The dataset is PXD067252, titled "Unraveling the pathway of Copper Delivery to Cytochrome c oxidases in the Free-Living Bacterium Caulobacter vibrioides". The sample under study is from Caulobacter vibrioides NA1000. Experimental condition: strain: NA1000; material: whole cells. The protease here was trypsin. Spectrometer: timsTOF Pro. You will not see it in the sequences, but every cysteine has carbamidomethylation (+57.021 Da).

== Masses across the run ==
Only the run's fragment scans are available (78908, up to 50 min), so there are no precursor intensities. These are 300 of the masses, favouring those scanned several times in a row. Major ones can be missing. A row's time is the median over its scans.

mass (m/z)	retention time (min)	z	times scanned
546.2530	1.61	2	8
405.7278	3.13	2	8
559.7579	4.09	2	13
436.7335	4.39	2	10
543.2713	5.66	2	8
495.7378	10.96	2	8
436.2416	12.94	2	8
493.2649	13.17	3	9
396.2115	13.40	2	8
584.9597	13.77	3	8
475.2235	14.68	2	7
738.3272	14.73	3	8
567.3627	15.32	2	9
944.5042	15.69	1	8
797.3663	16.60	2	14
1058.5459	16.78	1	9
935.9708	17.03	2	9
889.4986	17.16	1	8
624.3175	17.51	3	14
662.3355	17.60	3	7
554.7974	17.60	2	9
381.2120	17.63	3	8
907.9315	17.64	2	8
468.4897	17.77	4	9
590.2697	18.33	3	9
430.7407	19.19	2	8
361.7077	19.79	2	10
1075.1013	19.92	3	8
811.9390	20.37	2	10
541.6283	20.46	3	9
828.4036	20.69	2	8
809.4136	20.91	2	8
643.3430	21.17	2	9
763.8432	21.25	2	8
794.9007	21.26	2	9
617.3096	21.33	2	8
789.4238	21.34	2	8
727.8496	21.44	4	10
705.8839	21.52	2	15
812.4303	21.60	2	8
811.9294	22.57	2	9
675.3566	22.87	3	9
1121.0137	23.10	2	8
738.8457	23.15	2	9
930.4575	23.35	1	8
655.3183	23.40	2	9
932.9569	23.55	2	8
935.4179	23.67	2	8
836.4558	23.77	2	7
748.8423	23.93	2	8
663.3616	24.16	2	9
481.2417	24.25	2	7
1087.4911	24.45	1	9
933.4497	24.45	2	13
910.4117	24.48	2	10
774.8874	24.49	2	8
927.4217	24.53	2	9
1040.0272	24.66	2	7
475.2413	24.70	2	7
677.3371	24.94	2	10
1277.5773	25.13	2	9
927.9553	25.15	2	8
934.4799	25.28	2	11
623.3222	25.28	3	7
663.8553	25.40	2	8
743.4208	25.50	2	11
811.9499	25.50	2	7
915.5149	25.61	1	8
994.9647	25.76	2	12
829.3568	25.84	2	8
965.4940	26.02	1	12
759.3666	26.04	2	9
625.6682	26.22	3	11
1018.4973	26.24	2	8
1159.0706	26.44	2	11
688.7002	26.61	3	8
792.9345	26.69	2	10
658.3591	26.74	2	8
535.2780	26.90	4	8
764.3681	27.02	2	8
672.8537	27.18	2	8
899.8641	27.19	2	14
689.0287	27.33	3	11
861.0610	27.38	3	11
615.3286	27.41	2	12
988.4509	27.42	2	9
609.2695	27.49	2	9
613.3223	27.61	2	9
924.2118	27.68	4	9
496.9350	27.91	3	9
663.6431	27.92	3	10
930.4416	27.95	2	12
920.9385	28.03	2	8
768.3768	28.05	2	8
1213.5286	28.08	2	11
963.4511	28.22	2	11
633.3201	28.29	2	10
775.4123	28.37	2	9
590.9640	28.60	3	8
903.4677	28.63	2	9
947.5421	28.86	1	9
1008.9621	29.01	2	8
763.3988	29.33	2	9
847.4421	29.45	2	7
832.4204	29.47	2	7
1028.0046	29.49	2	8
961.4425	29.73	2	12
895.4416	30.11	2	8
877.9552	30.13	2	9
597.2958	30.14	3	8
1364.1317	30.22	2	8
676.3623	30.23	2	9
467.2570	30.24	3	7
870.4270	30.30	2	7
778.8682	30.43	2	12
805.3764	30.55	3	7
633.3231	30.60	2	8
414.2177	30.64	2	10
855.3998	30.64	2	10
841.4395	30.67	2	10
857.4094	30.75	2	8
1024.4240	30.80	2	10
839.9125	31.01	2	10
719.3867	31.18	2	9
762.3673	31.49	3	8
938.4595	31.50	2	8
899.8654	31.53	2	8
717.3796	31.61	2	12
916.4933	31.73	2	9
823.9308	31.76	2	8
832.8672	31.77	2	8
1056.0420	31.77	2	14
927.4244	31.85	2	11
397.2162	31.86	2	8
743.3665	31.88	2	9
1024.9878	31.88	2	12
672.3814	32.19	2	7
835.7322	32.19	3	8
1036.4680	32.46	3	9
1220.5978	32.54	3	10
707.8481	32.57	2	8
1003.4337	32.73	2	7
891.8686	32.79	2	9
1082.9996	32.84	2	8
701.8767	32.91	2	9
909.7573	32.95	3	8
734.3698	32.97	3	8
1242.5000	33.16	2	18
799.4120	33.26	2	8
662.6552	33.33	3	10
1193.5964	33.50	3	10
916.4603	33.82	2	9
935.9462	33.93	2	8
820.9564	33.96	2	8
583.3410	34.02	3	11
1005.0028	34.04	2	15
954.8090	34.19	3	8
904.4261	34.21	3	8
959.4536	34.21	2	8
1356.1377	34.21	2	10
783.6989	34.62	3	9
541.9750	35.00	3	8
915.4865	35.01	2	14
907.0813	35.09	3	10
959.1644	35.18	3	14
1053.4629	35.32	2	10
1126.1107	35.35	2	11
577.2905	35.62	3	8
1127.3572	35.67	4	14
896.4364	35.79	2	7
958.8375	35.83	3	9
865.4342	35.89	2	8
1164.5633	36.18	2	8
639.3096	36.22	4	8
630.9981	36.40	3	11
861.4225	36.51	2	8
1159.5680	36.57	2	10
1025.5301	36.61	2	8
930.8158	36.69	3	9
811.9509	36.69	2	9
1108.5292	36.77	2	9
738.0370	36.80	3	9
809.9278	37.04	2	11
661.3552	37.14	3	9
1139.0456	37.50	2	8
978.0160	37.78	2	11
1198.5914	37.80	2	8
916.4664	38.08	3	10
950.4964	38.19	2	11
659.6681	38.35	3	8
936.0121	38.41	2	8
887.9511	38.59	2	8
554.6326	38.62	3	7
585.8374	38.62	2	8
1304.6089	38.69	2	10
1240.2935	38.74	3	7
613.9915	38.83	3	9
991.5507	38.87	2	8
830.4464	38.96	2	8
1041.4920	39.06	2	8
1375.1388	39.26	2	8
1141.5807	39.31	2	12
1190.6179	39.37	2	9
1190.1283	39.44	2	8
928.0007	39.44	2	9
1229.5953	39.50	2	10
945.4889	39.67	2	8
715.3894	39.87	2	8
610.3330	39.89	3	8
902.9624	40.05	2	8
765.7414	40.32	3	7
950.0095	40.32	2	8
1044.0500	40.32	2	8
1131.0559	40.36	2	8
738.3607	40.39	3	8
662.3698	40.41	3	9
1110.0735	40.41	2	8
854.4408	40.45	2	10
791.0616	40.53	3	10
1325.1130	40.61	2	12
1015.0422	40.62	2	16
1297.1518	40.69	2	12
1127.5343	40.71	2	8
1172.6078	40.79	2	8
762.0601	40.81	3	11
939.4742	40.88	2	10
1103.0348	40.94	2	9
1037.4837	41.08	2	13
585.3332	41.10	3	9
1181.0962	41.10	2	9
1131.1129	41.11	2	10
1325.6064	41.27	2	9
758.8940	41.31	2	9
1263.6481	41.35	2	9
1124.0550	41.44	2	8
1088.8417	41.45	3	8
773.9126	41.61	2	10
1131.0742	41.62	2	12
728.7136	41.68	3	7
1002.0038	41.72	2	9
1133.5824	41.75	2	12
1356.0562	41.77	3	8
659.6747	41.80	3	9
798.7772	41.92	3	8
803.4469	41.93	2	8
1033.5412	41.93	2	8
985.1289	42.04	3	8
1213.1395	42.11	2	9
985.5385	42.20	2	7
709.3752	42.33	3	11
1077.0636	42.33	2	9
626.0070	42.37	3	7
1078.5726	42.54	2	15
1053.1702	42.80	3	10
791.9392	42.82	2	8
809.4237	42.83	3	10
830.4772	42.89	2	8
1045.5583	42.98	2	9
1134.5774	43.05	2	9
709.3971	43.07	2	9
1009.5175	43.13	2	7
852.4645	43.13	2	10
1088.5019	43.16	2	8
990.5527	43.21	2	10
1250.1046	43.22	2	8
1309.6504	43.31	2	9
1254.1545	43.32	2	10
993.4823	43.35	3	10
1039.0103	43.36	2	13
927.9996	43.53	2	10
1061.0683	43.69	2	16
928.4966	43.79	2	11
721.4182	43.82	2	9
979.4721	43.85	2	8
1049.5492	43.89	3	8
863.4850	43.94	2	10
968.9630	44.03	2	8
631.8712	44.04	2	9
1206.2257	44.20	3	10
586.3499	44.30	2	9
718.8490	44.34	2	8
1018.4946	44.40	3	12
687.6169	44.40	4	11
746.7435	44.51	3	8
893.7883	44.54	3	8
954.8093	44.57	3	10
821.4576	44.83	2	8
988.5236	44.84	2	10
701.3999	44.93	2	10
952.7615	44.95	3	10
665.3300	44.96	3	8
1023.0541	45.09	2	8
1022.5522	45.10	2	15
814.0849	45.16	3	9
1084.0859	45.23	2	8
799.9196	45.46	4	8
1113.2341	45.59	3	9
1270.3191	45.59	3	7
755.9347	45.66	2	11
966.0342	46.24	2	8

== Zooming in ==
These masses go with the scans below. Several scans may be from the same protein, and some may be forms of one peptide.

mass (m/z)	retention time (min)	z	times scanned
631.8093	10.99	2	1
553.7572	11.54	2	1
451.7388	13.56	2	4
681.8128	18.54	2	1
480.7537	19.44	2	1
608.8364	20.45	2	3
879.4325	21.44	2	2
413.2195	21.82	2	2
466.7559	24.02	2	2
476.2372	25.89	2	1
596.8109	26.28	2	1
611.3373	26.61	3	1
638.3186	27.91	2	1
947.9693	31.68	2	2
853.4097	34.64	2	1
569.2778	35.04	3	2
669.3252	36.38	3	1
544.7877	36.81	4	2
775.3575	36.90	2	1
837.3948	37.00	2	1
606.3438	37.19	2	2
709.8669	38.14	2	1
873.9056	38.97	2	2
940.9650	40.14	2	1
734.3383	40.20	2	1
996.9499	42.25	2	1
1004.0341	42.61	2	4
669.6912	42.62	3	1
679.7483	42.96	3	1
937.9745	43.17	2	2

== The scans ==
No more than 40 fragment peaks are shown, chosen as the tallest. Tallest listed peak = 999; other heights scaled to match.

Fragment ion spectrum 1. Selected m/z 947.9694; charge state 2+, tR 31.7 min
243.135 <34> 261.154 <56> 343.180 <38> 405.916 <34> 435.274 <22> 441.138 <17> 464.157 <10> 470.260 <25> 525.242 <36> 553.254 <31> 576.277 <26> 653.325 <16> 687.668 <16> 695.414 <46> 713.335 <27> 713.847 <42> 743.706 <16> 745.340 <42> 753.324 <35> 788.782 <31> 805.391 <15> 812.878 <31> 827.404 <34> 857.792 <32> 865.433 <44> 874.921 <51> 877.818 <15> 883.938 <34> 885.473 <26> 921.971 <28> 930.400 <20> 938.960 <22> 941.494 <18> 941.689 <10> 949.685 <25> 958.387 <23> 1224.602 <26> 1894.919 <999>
Peak labels:
b_2 243.135
y_3 261.154
b_4 470.260
b_6-H2O 653.325
y_7 695.414
y_13(2+) 713.335
b_16(2+) 874.921
precursor-H2O(2+) 938.960
y_11 1224.602
precursor 1894.919
Suggested sequence: ELLNNSCTHMLHLAGGK - 90%
Protein: ABC transporter ATP-binding protein (CCNA_01769, A0A0H3C913)

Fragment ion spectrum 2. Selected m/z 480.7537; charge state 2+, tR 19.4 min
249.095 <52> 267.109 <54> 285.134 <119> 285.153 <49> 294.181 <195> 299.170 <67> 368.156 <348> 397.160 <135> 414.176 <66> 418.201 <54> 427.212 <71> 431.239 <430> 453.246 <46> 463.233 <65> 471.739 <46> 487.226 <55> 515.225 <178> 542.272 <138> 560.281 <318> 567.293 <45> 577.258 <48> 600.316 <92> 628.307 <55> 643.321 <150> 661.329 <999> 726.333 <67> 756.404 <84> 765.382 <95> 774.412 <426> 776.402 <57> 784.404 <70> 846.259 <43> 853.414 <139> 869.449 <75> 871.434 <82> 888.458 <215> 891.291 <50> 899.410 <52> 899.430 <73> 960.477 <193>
Peak labels: none made
Suggested sequence: no reliable match

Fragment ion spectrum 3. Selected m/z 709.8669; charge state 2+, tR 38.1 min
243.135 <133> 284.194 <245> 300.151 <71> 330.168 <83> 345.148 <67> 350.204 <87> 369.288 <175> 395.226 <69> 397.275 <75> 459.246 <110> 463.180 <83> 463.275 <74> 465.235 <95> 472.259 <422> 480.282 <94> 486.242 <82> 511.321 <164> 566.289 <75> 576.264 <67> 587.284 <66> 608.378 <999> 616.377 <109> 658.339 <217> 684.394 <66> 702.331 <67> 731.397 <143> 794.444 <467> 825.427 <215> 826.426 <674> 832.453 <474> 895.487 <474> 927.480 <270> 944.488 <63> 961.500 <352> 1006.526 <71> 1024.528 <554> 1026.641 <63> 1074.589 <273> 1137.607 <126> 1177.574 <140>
Peak labels:
b_5 587.284
y_6 616.377
y_7 731.397
y_8 832.453
y_9 961.500
y_10 1074.589
Suggested sequence: TGWLETDGVTLAR - 90%
Protein: FecR family protein (CCNA_01188, A0A0H3C6Q0)
Another precursor seems to contribute: LESYTPAWPMPK, charge 2, m/z 710.35; its peaks: b_2 243.135, b_3 330.168, y_4 472.259, y_5 658.339, y_7 826.426, y_8 927.480, y_10 1177.574

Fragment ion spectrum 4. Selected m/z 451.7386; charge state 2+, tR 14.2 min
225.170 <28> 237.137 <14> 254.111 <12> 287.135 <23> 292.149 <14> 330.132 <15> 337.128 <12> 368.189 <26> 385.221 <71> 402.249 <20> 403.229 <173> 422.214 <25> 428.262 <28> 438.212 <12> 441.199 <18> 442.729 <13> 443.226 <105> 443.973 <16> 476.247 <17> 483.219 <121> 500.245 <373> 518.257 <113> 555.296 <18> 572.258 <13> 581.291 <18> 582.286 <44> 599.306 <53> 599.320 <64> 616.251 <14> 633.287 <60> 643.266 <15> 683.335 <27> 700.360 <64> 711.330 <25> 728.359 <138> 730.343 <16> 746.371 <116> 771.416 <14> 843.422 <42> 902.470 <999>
Peak labels:
y_2-NH3 287.135
int. DDV 330.132
b_3-NH3 368.189
b_3 385.221
y_3 403.229
precursor-H2O(2+) 442.729
precursor-NH3(2+) 443.226
b_4-NH3 483.219
b_4 500.245
y_4 518.257
b_5-NH3 582.286
b_5 599.320
y_5-NH3 616.251
y_5 633.287
a_6 700.360
b_6-NH3 711.330
b_6 728.359
y_6 746.371
precursor 902.470
Suggested sequence: RLDDVER - 99%
Protein: Glutathione S-transferase (CCNA_03068, A0A0H3CAN7)

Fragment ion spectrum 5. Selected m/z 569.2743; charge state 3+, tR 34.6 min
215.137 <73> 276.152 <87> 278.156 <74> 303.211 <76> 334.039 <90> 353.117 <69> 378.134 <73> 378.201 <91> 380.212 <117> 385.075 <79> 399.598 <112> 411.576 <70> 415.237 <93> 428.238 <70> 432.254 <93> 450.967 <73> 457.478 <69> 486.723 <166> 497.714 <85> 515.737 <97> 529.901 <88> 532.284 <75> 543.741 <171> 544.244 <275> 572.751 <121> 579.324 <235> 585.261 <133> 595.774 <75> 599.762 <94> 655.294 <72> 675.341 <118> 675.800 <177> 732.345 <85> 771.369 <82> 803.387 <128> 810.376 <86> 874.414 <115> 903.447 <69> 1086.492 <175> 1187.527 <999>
Peak labels:
a_2 215.137
y_2 303.211
int. LYT 378.201
y_3 432.254
y_7(2+) 486.723
y_9(2+) 543.741
y_4 579.324
y_10-H2O(2+) 585.261
y_11(2+) 675.800
y_12(2+) 732.345
y_9 1086.492
y_10 1187.527
Suggested sequence: LELYTGGYDDFEKR - 99%
Protein: ABC transporter ATP-binding protein (CCNA_01769, A0A0H3C913)

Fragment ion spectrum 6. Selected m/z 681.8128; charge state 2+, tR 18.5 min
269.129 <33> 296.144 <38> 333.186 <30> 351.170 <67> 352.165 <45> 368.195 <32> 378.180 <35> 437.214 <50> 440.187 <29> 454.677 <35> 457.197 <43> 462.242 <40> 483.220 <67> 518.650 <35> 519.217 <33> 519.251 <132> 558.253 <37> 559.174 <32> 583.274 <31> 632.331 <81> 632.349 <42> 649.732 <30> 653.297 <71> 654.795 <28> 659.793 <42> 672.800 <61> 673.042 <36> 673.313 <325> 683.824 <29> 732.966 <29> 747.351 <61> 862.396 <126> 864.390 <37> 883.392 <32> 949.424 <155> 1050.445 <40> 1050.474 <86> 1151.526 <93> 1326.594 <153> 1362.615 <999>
Peak labels:
y_3 333.186
b_6-H2O 483.220
y_5 519.251
y_6 632.331
y_13(2+) 653.297
precursor-H2O(2+) 672.800
y_7 747.351
y_8 862.396
b_10-H2O 883.392
y_9 949.424
y_10 1050.474
y_11 1151.526
precursor 1362.615
Suggested sequence: GPGTTSDDLGETGR - 99%
Protein: L-lysine 6-oxidase (CCNA_00591, A0A0H3C436)

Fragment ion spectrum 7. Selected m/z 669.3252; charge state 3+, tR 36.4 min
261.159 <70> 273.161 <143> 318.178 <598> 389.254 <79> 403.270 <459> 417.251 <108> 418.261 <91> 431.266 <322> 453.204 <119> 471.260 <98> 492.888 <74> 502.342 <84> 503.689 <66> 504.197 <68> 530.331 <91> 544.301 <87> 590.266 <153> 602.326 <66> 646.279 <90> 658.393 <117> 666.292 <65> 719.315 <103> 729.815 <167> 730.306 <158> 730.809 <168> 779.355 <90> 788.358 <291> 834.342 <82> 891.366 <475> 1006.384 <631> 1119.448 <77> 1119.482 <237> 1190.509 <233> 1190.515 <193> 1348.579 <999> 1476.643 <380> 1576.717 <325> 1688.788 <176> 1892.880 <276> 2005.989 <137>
Peak labels:
int. FI 261.159
b_3 318.178
a_4 403.270
int. GFIV 417.251
b_4 431.266
y_3 453.204
a_5 502.342
y_8(2+) 503.689
b_5 530.331
y_4 590.266
y_11(2+) 646.279
b_6 658.393
y_5 719.315
y_13-H2O(2+) 729.815
y_13-NH3(2+) 730.306
y_13-NH3(2+)+i 730.809
y_14-H2O(2+) 779.355
y_14(2+) 788.358
y_6 834.342
y_7 891.366
y_8 1006.384
y_9 1119.482
y_10 1190.509
y_12 1348.579
y_13 1476.643
y_15 1688.788
y_17 1892.880
Suggested sequence: IGFIVQGTAIDGDEHYDR - 99%
Protein: L-lysine 6-oxidase (CCNA_00591, A0A0H3C436)

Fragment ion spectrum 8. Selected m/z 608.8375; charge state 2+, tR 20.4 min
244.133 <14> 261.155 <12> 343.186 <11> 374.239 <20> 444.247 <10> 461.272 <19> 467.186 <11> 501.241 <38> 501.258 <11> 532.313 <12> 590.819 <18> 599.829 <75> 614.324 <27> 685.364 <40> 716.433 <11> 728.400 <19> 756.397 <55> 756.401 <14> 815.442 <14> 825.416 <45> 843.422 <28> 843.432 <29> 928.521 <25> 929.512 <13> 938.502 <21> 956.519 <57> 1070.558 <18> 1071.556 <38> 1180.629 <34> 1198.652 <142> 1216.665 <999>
Peak labels:
y_2-NH3 244.133
y_2 261.155
b_6(2+) 343.186
y_3 374.239
y_4-NH3 444.247
y_4 461.272
b_4 501.241
y_5 532.313
precursor-H2O(2+) 599.829
b_5 614.324
b_6 685.364
y_7 716.433
a_7 728.400
b_7 756.401
a_8 815.442
b_8-H2O 825.416
b_8 843.432
a_9 928.521
b_9-H2O 938.502
b_9 956.519
b_10 1070.558
precursor 1216.665
Suggested sequence: QRTDIAASLNK - 99%
Protein: Non-specific DNA-binding protein Dps/iron-binding ferritin-like antioxidant protein/ferroxidase (CCNA_02966, A0A0H3CBW7)

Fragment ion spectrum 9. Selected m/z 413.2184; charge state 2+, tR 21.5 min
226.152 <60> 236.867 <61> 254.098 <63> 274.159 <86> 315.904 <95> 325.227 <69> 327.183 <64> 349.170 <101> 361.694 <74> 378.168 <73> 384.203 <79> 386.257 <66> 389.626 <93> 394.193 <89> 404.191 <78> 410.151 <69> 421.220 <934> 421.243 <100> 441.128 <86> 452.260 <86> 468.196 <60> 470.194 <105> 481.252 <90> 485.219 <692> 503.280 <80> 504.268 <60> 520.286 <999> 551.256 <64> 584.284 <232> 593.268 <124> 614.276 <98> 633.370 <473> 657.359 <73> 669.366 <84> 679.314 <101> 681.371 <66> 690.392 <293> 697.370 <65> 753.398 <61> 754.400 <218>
Peak labels:
y_3-CH4SO 421.220
y_3-NH3 468.196
y_3 485.219
y_4-CH4SO 520.286
y_4 584.284
y_5-CH4SO 633.370
y_6-CH4SO 690.392
y_5 697.370
y_6 754.400
Suggested sequence: AGLVYM[+15.9949]R - 98%
Protein: Uncharacterized protein (CCNA_03557, A0A0H3CBW5)

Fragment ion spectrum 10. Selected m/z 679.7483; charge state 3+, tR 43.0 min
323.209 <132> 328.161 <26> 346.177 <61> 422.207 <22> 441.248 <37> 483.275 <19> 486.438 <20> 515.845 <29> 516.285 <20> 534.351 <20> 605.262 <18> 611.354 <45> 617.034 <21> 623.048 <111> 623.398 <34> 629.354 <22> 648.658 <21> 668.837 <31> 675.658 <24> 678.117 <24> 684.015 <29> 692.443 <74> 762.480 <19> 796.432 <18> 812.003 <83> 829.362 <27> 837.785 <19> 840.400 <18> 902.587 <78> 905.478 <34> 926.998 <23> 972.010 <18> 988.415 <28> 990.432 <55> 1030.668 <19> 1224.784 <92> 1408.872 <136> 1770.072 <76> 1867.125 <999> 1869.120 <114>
Peak labels:
int. PPK 323.209
int. PFT 346.177
y_9(2+) 515.845
b_5 516.285
b_6-H2O 611.354
y_17(3+) 623.048
y_6 692.443
y_15(2+) 812.003
y_8 902.587
y_9 1030.668
y_11 1224.784
y_13 1408.872
y_16 1770.072
y_17 1867.125
Suggested sequence: VAPFTLPSPPKPLPPPLIR - 99%
Protein: ABC transporter ATP-binding protein (CCNA_01769, A0A0H3C913)

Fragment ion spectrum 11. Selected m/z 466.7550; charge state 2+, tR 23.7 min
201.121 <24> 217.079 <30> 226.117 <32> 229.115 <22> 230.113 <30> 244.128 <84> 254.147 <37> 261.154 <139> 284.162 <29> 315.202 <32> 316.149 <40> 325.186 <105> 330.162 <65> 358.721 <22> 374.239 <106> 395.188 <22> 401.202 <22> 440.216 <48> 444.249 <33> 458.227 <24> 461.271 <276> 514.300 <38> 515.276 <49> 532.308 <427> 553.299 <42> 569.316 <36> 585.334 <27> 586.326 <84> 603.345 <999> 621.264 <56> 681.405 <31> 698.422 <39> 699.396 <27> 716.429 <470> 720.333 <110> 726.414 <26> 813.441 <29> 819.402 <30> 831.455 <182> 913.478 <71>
Compared with scan 8, the neutral mass is about 284.16 Da lighter. The peaks in common include that scan's y_2, y_3, y_4, y_5 and y_7. Moved by the same mass: that scan's b_4 to 217.079 (b_2 here), b_5 to 330.162 (b_3 here), b_6 to 401.202 (b_4 here).
Peak labels:
b_2 217.079
int. AAS 230.113
y_2-NH3 244.128
y_2 261.154
b_3 330.162
y_7(2+) 358.721
y_3 374.239
b_4 401.202
y_4-NH3 444.249
y_4 461.271
y_5-H2O 514.300
y_5-NH3 515.276
y_5 532.308
y_6-H2O 585.334
y_6 603.345
y_7-H2O 698.422
y_7-NH3 699.396
y_7 716.429
y_8-H2O 813.441
y_8 831.455
Suggested sequence: TDIAASLNK - 99%
Protein: Non-specific DNA-binding protein Dps/iron-binding ferritin-like antioxidant protein/ferroxidase (CCNA_02966, A0A0H3CBW7)

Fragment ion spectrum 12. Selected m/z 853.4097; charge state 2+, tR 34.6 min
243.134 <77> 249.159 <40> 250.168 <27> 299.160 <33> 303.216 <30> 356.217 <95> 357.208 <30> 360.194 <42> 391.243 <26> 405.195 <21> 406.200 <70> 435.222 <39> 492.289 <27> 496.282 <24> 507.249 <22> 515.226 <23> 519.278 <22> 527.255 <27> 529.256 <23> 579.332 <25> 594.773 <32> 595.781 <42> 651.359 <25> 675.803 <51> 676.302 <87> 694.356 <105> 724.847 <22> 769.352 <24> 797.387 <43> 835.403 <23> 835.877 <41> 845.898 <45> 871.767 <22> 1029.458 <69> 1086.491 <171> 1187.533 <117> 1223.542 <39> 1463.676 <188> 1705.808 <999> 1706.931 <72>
Same neutral mass as scan 5, at another charge and at about the same time. The peaks in common include that scan's y_2, y_4, y_9, y_10 and y_11(2+).
Peak labels:
b_2 243.134
y_2 303.216
b_3 356.217
int. ELY 406.200
int. LYTG 435.222
int. ELYT 507.249
y_8(2+) 515.226
b_4 519.278
y_4 579.332
y_11(2+) 675.803
y_5 694.356
y_8 1029.458
y_9 1086.491
y_10 1187.533
y_12 1463.676
precursor 1705.808
Suggested sequence: LELYTGGYDDFEKR - 99%
Protein: ABC transporter ATP-binding protein (CCNA_01769, A0A0H3C913)

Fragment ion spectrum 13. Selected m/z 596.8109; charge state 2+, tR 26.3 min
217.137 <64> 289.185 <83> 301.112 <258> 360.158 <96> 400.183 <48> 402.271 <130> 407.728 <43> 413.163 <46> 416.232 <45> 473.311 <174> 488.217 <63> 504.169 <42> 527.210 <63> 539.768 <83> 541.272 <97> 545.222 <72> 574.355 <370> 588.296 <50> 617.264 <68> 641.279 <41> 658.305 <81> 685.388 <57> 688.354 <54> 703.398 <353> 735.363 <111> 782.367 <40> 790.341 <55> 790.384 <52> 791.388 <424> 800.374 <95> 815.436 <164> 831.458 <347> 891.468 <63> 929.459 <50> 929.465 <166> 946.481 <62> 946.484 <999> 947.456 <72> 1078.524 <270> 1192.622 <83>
Peak labels: none made
Suggested sequence: not identified
Several fragments fit a peptide of similar m/z: LMDQETALAAK, charge 2, m/z 595.81; its peaks: y_3 289.185, b_3 360.158, y_4 402.271, y_5 473.311, b_4 488.217, y_6 574.355, b_5 617.264, y_7 703.398, y_8 831.458, y_9 946.484

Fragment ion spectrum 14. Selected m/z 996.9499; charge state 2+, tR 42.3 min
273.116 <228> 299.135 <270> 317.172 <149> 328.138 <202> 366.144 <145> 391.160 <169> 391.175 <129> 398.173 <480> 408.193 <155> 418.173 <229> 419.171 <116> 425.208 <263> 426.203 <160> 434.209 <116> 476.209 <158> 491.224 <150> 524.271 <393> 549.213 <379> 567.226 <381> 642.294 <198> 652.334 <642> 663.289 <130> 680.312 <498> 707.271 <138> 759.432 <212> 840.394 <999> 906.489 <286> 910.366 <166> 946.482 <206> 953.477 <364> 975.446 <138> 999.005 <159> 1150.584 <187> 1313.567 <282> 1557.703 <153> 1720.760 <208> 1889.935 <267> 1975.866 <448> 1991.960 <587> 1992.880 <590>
Peak labels:
b_3 273.116
int. YML 408.193
b_4-H2O 418.173
y_3 425.208
y_4 524.271
b_5-H2O 549.213
b_5 567.226
y_5 652.334
b_6-NH3 663.289
b_6 680.312
y_7 840.394
y_8 953.477
y_11 1313.567
y_13 1557.703
y_14 1720.760
precursor 1992.880
Suggested sequence: ANSYMLNDMLGMQVYDK - 99%
Protein: L-lysine 6-oxidase (CCNA_00591, A0A0H3C436)

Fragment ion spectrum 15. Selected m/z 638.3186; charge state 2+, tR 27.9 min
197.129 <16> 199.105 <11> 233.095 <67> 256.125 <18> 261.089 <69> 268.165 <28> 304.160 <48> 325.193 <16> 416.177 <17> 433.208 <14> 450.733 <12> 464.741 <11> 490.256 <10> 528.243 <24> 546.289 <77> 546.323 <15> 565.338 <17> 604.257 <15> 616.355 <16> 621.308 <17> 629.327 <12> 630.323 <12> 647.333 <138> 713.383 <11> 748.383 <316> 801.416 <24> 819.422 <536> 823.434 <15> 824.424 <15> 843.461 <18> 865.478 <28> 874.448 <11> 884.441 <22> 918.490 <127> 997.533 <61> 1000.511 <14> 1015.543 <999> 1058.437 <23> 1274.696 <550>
Peak labels:
int. PV 197.129
a_2 233.095
b_2 261.089
int. PVA 268.165
y_2 304.160
y_3-NH3 416.177
y_3 433.208
b_5 528.243
y_4 546.289
y_5-H2O 629.327
y_5 647.333
y_6 748.383
y_7-H2O 801.416
y_7 819.422
y_8 918.490
y_9-H2O 997.533
y_9 1015.543
Suggested sequence: MEPVATTIEER - 99%
Protein: ABC transporter ATP-binding protein (CCNA_01769, A0A0H3C913)

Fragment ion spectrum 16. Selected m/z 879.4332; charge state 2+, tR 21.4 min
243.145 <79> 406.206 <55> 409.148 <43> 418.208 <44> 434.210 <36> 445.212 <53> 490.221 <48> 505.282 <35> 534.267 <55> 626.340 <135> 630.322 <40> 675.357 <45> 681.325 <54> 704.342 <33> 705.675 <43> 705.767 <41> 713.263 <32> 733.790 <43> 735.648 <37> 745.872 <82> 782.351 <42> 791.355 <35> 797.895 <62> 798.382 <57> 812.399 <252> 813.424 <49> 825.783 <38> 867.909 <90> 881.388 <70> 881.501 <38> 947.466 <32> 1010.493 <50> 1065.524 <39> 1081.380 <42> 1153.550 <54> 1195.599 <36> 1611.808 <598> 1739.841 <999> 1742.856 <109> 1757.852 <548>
Peak labels: none made
Suggested sequence: unknown

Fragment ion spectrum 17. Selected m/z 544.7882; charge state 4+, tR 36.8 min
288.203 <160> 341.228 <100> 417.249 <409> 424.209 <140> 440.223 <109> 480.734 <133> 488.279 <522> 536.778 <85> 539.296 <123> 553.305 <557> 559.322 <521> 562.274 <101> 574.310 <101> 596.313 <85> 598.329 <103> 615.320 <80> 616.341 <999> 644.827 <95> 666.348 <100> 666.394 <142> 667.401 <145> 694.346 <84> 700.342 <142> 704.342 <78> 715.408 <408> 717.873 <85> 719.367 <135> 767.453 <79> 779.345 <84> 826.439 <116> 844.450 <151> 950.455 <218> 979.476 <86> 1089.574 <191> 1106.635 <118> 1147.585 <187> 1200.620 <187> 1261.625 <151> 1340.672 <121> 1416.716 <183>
Peak labels: none made
Suggested sequence: unassigned

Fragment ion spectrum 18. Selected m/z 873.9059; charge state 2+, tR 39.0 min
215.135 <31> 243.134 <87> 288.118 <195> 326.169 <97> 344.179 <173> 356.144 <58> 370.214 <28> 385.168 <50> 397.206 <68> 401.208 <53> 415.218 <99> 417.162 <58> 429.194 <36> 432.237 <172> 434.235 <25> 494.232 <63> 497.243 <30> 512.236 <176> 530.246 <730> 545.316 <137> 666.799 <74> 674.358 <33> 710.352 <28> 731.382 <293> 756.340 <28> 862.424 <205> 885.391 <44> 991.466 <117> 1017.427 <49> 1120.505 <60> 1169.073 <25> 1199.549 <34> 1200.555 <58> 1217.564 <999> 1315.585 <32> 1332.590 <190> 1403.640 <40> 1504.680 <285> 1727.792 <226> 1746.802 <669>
Peak labels:
a_2 215.135
b_2 243.134
int. TAD 288.118
b_3-H2O 326.169
b_3 344.179
int. PEE 356.144
b_4-H2O 397.206
b_4 415.218
int. ETAD 417.162
y_3 432.237
b_5-H2O 512.236
b_5 530.246
y_4 545.316
y_11(2+) 666.799
y_5 674.358
y_6 731.382
b_7 756.340
y_7 862.424
b_8 885.391
y_8 991.466
y_9 1120.505
y_10-H2O 1199.549
y_10-NH3 1200.555
y_10 1217.564
b_12 1315.585
y_11 1332.590
y_12 1403.640
y_13 1504.680
precursor 1746.802
Suggested sequence: LETADPEEMGEIWAR - 99%
Protein: ABC transporter ATP-binding protein (CCNA_01769, A0A0H3C913)

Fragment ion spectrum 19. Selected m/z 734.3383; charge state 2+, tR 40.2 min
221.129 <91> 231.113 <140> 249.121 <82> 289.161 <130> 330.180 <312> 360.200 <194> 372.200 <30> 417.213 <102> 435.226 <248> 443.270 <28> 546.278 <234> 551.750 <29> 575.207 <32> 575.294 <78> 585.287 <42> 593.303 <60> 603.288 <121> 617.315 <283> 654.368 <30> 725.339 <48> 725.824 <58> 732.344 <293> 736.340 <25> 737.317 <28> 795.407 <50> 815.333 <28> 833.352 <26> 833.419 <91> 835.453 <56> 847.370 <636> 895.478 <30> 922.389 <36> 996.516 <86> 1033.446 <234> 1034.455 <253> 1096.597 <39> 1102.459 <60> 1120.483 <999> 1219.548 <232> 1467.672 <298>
Peak labels:
a_2 221.129
b_2-H2O 231.113
b_2 249.121
y_3 289.161
b_3-H2O 330.180
y_4 360.200
b_4-H2O 417.213
b_4 435.226
y_5 546.278
b_5-H2O 603.288
y_6 617.315
precursor-H2O(2+) 725.339
precursor-NH3(2+) 725.824
y_7 732.344
b_6 736.340
b_7-H2O 833.352
y_8 847.370
b_8 922.389
y_9 1033.446
y_9+i 1034.455
y_10-H2O 1102.459
y_10 1120.483
y_11 1219.548
precursor 1467.672
Suggested sequence: FTVSWDDAWAGGR - 99%
Protein: Uncharacterized protein (CCNA_03557, A0A0H3CBW5)

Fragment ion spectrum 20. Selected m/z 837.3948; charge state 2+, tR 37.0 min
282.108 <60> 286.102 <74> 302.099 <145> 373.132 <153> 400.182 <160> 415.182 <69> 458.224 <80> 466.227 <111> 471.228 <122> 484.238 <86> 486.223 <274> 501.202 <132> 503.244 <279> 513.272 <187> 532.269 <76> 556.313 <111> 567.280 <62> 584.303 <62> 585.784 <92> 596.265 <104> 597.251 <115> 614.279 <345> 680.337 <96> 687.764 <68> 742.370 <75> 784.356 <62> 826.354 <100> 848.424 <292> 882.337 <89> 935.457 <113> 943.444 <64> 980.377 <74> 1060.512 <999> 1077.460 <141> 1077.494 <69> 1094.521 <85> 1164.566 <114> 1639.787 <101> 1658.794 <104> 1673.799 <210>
Peak labels:
int. DAD 302.099
b_4 415.182
a_5 458.224
b_5 486.223
y_10-H2O(2+) 585.784
b_6-H2O 596.265
b_6-NH3 597.251
b_6 614.279
y_5 680.337
b_8 826.354
y_7 848.424
y_9 1060.512
Suggested sequence: LDADAQPDPAFEAWK - 90%
Protein: FecR family protein (CCNA_01188, A0A0H3C6Q0)

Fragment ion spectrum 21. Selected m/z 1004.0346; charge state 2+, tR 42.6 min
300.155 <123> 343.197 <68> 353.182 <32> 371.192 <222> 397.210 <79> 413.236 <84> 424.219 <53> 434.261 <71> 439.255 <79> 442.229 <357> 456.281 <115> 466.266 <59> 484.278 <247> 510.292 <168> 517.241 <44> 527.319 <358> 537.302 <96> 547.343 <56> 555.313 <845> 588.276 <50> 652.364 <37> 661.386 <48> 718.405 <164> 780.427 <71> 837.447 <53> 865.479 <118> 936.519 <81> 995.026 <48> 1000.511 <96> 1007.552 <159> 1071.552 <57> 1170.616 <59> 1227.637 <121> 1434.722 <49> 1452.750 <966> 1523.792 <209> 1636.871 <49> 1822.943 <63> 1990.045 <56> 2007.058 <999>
Peak labels:
int. LGE 300.155
a_4 343.197
b_4-H2O 353.182
b_4 371.192
y_4 434.261
a_5 456.281
b_5-H2O 466.266
b_5 484.278
int. PQGYA 517.241
a_6 527.319
b_6-H2O 537.302
y_5 547.343
b_6 555.313
int. PQGYAA 588.276
b_7 652.364
y_6 661.386
y_7 718.405
b_8 780.427
b_9 837.447
y_8 865.479
y_9 936.519
precursor-H2O(2+) 995.026
b_10 1000.511
y_10 1007.552
b_11 1071.552
y_11 1170.616
y_12 1227.637
y_14 1452.750
y_15 1523.792
y_16 1636.871
y_18 1822.943
precursor 2007.058
Suggested sequence: ALGELAPQGYAAFGNLSSLK - 99%
Protein: Non-specific DNA-binding protein Dps/iron-binding ferritin-like antioxidant protein/ferroxidase (CCNA_02966, A0A0H3CBW7)

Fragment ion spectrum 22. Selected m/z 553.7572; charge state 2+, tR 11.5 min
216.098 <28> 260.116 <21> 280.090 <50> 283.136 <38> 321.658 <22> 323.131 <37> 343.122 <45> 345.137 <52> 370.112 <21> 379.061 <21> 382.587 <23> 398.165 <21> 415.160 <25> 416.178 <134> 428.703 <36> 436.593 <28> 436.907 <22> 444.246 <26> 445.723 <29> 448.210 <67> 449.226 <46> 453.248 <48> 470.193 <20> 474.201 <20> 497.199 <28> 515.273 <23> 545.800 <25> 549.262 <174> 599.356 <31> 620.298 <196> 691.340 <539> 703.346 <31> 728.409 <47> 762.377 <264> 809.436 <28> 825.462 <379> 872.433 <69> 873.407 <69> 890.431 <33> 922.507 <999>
Peak labels:
b_3 345.137
b_4-H2O 398.165
b_4 416.178
y_9(2+) 445.723
y_4 448.210
b_5-NH3 470.193
y_5 549.262
y_6 620.298
y_7 691.340
y_8 762.377
y_9-H2O 872.433
y_9-NH3 873.407
y_9 890.431
Suggested sequence: TDQAAATSADR - 99%
Protein: Chemotaxis protein CheW (cheW, O87715)

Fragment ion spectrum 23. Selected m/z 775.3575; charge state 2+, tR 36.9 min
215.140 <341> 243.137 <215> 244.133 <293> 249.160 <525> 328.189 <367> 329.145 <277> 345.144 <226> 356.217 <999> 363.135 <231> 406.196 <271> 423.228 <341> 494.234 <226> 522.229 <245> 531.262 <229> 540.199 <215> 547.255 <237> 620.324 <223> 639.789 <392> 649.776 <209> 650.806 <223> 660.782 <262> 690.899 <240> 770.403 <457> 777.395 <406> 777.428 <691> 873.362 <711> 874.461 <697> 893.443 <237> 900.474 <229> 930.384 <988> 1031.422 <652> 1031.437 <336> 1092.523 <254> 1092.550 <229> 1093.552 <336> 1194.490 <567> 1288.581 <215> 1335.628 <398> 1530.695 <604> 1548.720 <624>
Compared with scan 5, this peptide measures about 156.10 Da lighter. Moved by the same mass: scan 5's y_4 to 423.228 (y_3 here), y_9 to 930.384 (y_8 here), y_10 to 1031.437 (y_9 here).
Peak labels:
a_2 215.140
b_2 243.137
b_3 356.217
y_3-NH3 406.196
y_3 423.228
b_5 620.324
y_7 873.362
y_8 930.384
y_9 1031.437
y_10 1194.490
Suggested sequence: LELYTGGYDDFEK - 99%
Protein: ABC transporter ATP-binding protein (CCNA_01769, A0A0H3C913)

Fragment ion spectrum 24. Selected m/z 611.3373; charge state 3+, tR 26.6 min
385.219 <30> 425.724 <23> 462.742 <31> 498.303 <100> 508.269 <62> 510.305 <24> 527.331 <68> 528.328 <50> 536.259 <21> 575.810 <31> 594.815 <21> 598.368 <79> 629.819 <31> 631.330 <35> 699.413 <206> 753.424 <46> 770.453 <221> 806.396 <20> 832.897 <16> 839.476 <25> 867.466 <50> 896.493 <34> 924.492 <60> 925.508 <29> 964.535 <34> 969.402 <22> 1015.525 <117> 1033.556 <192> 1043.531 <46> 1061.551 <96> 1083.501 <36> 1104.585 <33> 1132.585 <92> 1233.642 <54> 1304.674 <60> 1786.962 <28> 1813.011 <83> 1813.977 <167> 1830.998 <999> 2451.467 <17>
Peak labels: none made
Suggested sequence: unassigned
Several fragments fit a peptide of similar m/z: RVEIPSANGHATAPALAR, charge 3, m/z 611.00; its peaks: b_3 385.219, b_4 498.303, y_5 527.331, y_6 598.368, y_7 699.413, b_7 753.424, y_8 770.453, b_8 867.466, b_9 924.492, y_10 964.535, b_10 1061.551, b_11 1132.585, b_13 1304.674

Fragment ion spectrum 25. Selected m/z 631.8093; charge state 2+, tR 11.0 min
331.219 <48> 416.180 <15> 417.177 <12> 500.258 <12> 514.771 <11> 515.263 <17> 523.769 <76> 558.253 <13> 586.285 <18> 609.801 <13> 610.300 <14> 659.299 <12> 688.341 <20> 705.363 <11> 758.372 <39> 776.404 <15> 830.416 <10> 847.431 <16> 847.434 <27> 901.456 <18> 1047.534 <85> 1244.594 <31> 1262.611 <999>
Compared with scan 22, the neutral mass is about 156.10 Da heavier. Shared peaks include that scan's b_4. Moved by the same mass, divided by the ion's charge: that scan's y_5 to 705.363 (y_6 here), y_6 to 776.404 (y_7 here), y_7 to 847.434 (y_8 here), y_9(2+) to 523.769 (y_10(2+) here).
Peak labels:
y_2 331.219
b_4 416.180
y_4-NH3 500.258
y_10-H2O(2+) 514.771
y_10-NH3(2+) 515.263
y_10(2+) 523.769
b_6 558.253
b_7 659.299
y_6-NH3 688.341
y_6 705.363
y_7 776.404
y_8-NH3 830.416
y_8 847.434
y_9-NH3 901.456
precursor 1262.611
Suggested sequence: TDQAAATSADRR - 99%
Protein: Chemotaxis protein CheW (cheW, O87715)

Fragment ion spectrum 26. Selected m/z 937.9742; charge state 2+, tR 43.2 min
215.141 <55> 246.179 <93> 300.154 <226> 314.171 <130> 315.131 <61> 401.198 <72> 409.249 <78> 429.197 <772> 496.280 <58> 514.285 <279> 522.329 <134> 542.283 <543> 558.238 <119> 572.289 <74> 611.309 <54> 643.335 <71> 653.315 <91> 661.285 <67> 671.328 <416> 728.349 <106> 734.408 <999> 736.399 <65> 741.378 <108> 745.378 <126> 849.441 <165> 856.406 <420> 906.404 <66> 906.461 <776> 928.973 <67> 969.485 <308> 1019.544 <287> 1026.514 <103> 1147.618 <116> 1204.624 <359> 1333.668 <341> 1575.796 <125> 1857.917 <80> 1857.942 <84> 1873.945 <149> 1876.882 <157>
Peak labels:
y_2 246.179
b_3 300.154
int. LAE 314.171
int. EGQ 315.131
y_3 409.249
b_4 429.197
a_5 514.285
y_4 522.329
b_5 542.283
a_6 643.335
b_6-H2O 653.315
b_6 671.328
b_7 728.349
y_6 734.408
y_7 849.441
b_8 856.406
y_8 906.461
precursor-H2O(2+) 928.973
b_9 969.485
y_9 1019.544
b_10 1026.514
y_11 1204.624
y_12 1333.668
y_14 1575.796
Suggested sequence: DLAELEGQLGDPDLYVK - 99%
Protein: ABC transporter ATP-binding protein (CCNA_01769, A0A0H3C913)

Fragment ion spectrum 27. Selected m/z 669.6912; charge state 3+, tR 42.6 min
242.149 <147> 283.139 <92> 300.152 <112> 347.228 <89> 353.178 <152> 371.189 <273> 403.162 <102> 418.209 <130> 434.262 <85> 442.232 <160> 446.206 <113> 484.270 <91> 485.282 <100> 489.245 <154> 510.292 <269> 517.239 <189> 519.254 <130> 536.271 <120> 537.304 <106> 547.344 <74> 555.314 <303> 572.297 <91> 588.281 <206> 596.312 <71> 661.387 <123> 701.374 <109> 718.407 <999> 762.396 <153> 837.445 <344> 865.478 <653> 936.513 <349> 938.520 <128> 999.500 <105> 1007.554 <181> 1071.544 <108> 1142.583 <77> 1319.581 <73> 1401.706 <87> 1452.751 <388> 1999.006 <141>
Same neutral mass as scan 21, in a different charge state and at about the same time. The peaks in common include that scan's y_4, y_5, y_6, y_7, y_8, y_9, y_10 and y_14.
Peak labels:
b_3 242.149
int. PQG 283.139
int. LGE 300.152
y_3 347.228
b_4-H2O 353.178
b_4 371.189
y_4 434.262
int. PQGY 446.206
b_5 484.270
int. PQGYA 517.239
b_6-H2O 537.304
y_5 547.344
b_6 555.314
int. PQGYAA 588.281
y_6 661.387
y_7-NH3 701.374
y_7 718.407
y_15(2+) 762.396
b_9 837.445
y_8 865.478
y_9 936.513
y_10 1007.554
b_11 1071.544
b_12 1142.583
y_14 1452.751
Suggested sequence: ALGELAPQGYAAFGNLSSLK - 99%
Protein: Non-specific DNA-binding protein Dps/iron-binding ferritin-like antioxidant protein/ferroxidase (CCNA_02966, A0A0H3CBW7)

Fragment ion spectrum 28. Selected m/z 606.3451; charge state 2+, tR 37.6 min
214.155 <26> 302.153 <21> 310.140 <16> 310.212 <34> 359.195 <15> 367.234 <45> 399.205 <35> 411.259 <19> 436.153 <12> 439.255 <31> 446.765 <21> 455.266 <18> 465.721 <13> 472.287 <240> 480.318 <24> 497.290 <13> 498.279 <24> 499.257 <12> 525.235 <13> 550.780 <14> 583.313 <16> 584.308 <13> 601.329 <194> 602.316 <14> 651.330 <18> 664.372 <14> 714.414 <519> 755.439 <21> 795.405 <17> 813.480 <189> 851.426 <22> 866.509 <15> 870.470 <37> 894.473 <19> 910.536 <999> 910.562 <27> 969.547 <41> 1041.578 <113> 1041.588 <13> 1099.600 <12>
Peak labels:
b_3 302.153
int. PVI 310.212
b_4 399.205
int. PVIE 439.255
y_8-H2O(2+) 446.765
y_4-NH3 455.266
y_4 472.287
b_5 498.279
y_5-NH3 584.308
y_5 601.329
y_6 714.414
y_7 813.480
y_8 910.536
y_9 1041.578
Suggested sequence: LGMPVIEPTVR - 99%
Protein: Chemotaxis protein CheW (cheW, O87715)

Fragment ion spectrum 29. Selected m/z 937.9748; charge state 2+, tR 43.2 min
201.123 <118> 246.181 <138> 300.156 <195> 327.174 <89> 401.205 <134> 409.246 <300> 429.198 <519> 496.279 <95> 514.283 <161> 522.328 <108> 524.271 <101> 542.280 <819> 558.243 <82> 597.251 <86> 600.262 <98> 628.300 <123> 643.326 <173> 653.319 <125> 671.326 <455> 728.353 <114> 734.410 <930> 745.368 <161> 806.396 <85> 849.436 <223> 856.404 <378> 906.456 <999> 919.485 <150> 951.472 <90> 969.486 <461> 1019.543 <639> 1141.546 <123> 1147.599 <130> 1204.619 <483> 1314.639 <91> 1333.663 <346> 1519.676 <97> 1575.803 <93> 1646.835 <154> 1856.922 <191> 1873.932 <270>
The same precursor as scan 26 and at about the same time. Shared peaks include scan 26's y_4, y_6, y_7, y_8, y_9, y_11, y_12 and y_14.
Peak labels:
a_2 201.123
y_2 246.181
b_3 300.156
a_4 401.205
y_3 409.246
b_4 429.198
y_4 522.328
b_5-H2O 524.271
b_5 542.280
a_6 643.326
b_6-H2O 653.319
b_6 671.326
b_7 728.353
y_6 734.410
y_7 849.436
b_8 856.404
y_8 906.456
b_9-H2O 951.472
b_9 969.486
y_9 1019.543
b_11 1141.546
y_10 1147.599
y_11 1204.619
y_12 1333.663
y_14 1575.803
y_15 1646.835
Suggested sequence: DLAELEGQLGDPDLYVK - 99%
Protein: ABC transporter ATP-binding protein (CCNA_01769, A0A0H3C913)

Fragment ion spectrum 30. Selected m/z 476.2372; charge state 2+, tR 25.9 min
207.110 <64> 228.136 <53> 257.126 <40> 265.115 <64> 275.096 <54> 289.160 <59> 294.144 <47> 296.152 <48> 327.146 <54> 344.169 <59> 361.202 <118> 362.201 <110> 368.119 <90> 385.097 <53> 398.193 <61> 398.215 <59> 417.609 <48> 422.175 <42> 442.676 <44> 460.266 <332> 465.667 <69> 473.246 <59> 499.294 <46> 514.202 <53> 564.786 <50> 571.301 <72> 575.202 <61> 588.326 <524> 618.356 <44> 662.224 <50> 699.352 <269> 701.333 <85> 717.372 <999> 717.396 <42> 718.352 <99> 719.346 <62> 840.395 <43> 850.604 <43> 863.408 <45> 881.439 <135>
Peak labels:
a_2 207.110
int. QV 228.136
y_2-NH3 344.169
y_2 361.202
y_3 460.266
y_4-NH3 571.301
y_4 588.326
y_5-H2O 699.352
y_5 717.372
y_6-NH3 863.408
Suggested sequence: AYEQVWR - 99%
Protein: FecR family protein (CCNA_01188, A0A0H3C6Q0)

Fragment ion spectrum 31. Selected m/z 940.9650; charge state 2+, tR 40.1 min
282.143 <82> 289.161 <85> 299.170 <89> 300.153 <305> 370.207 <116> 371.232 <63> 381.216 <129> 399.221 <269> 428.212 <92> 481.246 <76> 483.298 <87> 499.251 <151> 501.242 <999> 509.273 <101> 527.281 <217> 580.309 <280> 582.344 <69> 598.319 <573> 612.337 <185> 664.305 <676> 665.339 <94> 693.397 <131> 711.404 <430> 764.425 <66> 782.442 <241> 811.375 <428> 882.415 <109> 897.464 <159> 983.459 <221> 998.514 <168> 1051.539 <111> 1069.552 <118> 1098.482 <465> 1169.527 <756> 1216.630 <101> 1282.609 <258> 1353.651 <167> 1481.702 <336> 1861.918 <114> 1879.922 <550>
Peak labels: none made
Suggested sequence: no confident match
Several fragments fit a peptide of similar m/z: EVAVQAIADTAFYPDGGR, charge 2, m/z 940.46; its peaks: y_3 289.161, b_3 300.153, b_4 399.221, y_5 501.242, b_5 527.281, b_6 598.319, y_6 664.305, b_7 711.404, b_8 782.442, y_7 811.375, y_8 882.415, b_9 897.464, y_9 983.459, b_10 998.514, b_11 1069.552, y_10 1098.482, y_11 1169.527, y_12 1282.609, y_13 1353.651, y_14 1481.702

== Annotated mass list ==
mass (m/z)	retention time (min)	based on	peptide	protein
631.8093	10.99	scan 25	TDQAAATSADRR	cheW
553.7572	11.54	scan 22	TDQAAATSADR	cheW
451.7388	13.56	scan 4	RLDDVER	Glutathione S-transferase (A0A0H3CAN7)
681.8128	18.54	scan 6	GPGTTSDDLGETGR	L-lysine 6-oxidase (A0A0H3C436)
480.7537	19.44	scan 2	not assigned	-
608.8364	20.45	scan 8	QRTDIAASLNK	Non-specific DNA-binding protein Dps/iron-binding ferritin-like antioxidant protein/ferroxidase (A0A0H3CBW7)
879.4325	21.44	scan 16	not assigned	-
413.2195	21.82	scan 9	AGLVYM[+15.9949]R	Uncharacterized protein (A0A0H3CBW5)
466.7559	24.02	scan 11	TDIAASLNK	Non-specific DNA-binding protein Dps/iron-binding ferritin-like antioxidant protein/ferroxidase (A0A0H3CBW7)
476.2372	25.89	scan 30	AYEQVWR	FecR family protein (A0A0H3C6Q0)
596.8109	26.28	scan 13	not assigned	-
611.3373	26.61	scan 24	not assigned	-
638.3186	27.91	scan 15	MEPVATTIEER	ABC transporter ATP-binding protein (A0A0H3C913)
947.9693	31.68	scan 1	ELLNNSCTHMLHLAGGK	ABC transporter ATP-binding protein (A0A0H3C913)
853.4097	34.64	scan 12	LELYTGGYDDFEKR	ABC transporter ATP-binding protein (A0A0H3C913)
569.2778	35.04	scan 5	LELYTGGYDDFEKR	ABC transporter ATP-binding protein (A0A0H3C913)
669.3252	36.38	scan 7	IGFIVQGTAIDGDEHYDR	L-lysine 6-oxidase (A0A0H3C436)
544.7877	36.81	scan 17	not assigned	-
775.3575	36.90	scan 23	LELYTGGYDDFEK	ABC transporter ATP-binding protein (A0A0H3C913)
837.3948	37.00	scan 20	LDADAQPDPAFEAWK	FecR family protein (A0A0H3C6Q0)
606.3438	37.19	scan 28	LGMPVIEPTVR	cheW
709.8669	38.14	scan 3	TGWLETDGVTLAR	FecR family protein (A0A0H3C6Q0)
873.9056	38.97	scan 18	LETADPEEMGEIWAR	ABC transporter ATP-binding protein (A0A0H3C913)
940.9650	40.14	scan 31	not assigned	-
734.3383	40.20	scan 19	FTVSWDDAWAGGR	Uncharacterized protein (A0A0H3CBW5)
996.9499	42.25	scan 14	ANSYMLNDMLGMQVYDK	L-lysine 6-oxidase (A0A0H3C436)
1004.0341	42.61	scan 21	ALGELAPQGYAAFGNLSSLK	Non-specific DNA-binding protein Dps/iron-binding ferritin-like antioxidant protein/ferroxidase (A0A0H3CBW7)
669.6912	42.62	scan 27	ALGELAPQGYAAFGNLSSLK	Non-specific DNA-binding protein Dps/iron-binding ferritin-like antioxidant protein/ferroxidase (A0A0H3CBW7)
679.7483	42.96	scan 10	VAPFTLPSPPKPLPPPLIR	ABC transporter ATP-binding protein (A0A0H3C913)
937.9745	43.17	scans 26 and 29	DLAELEGQLGDPDLYVK	ABC transporter ATP-binding protein (A0A0H3C913)

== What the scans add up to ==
- Scans 1, 5, 10, 12, 15, 18, 23, 26 and 29: 7 peptides of ABC transporter ATP-binding protein (CCNA_01769, A0A0H3C913). These scans cover residues 98-112, 203-233, 282-311 and 567-583 of its 621 residues.
- Scans 3, 20 and 30: 3 peptides of FecR family protein (CCNA_01188, A0A0H3C6Q0). These scans cover residues 16-30, 39-45 and 235-247 of its 307 residues.
- Scans 6, 7 and 14: 3 peptides of L-lysine 6-oxidase (CCNA_00591, A0A0H3C436). These scans cover residues 128-144, 616-629 and 643-660 of its 687 residues.
- Scans 8, 11, 21 and 27: 3 peptides of Non-specific DNA-binding protein Dps/iron-binding ferritin-like antioxidant protein/ferroxidase (CCNA_02966, A0A0H3CBW7). These scans cover residues 13-23 and 74-93 of its 159 residues.
- Scans 9 and 19: 2 peptides of Uncharacterized protein (CCNA_03557, A0A0H3CBW5). These scans cover residues 197-216 of its 241 residues.
- Scans 22, 25 and 28: 3 peptides of Chemotaxis protein CheW (cheW, O87715). These scans cover residues 2-13 and 71-81 of its 155 residues.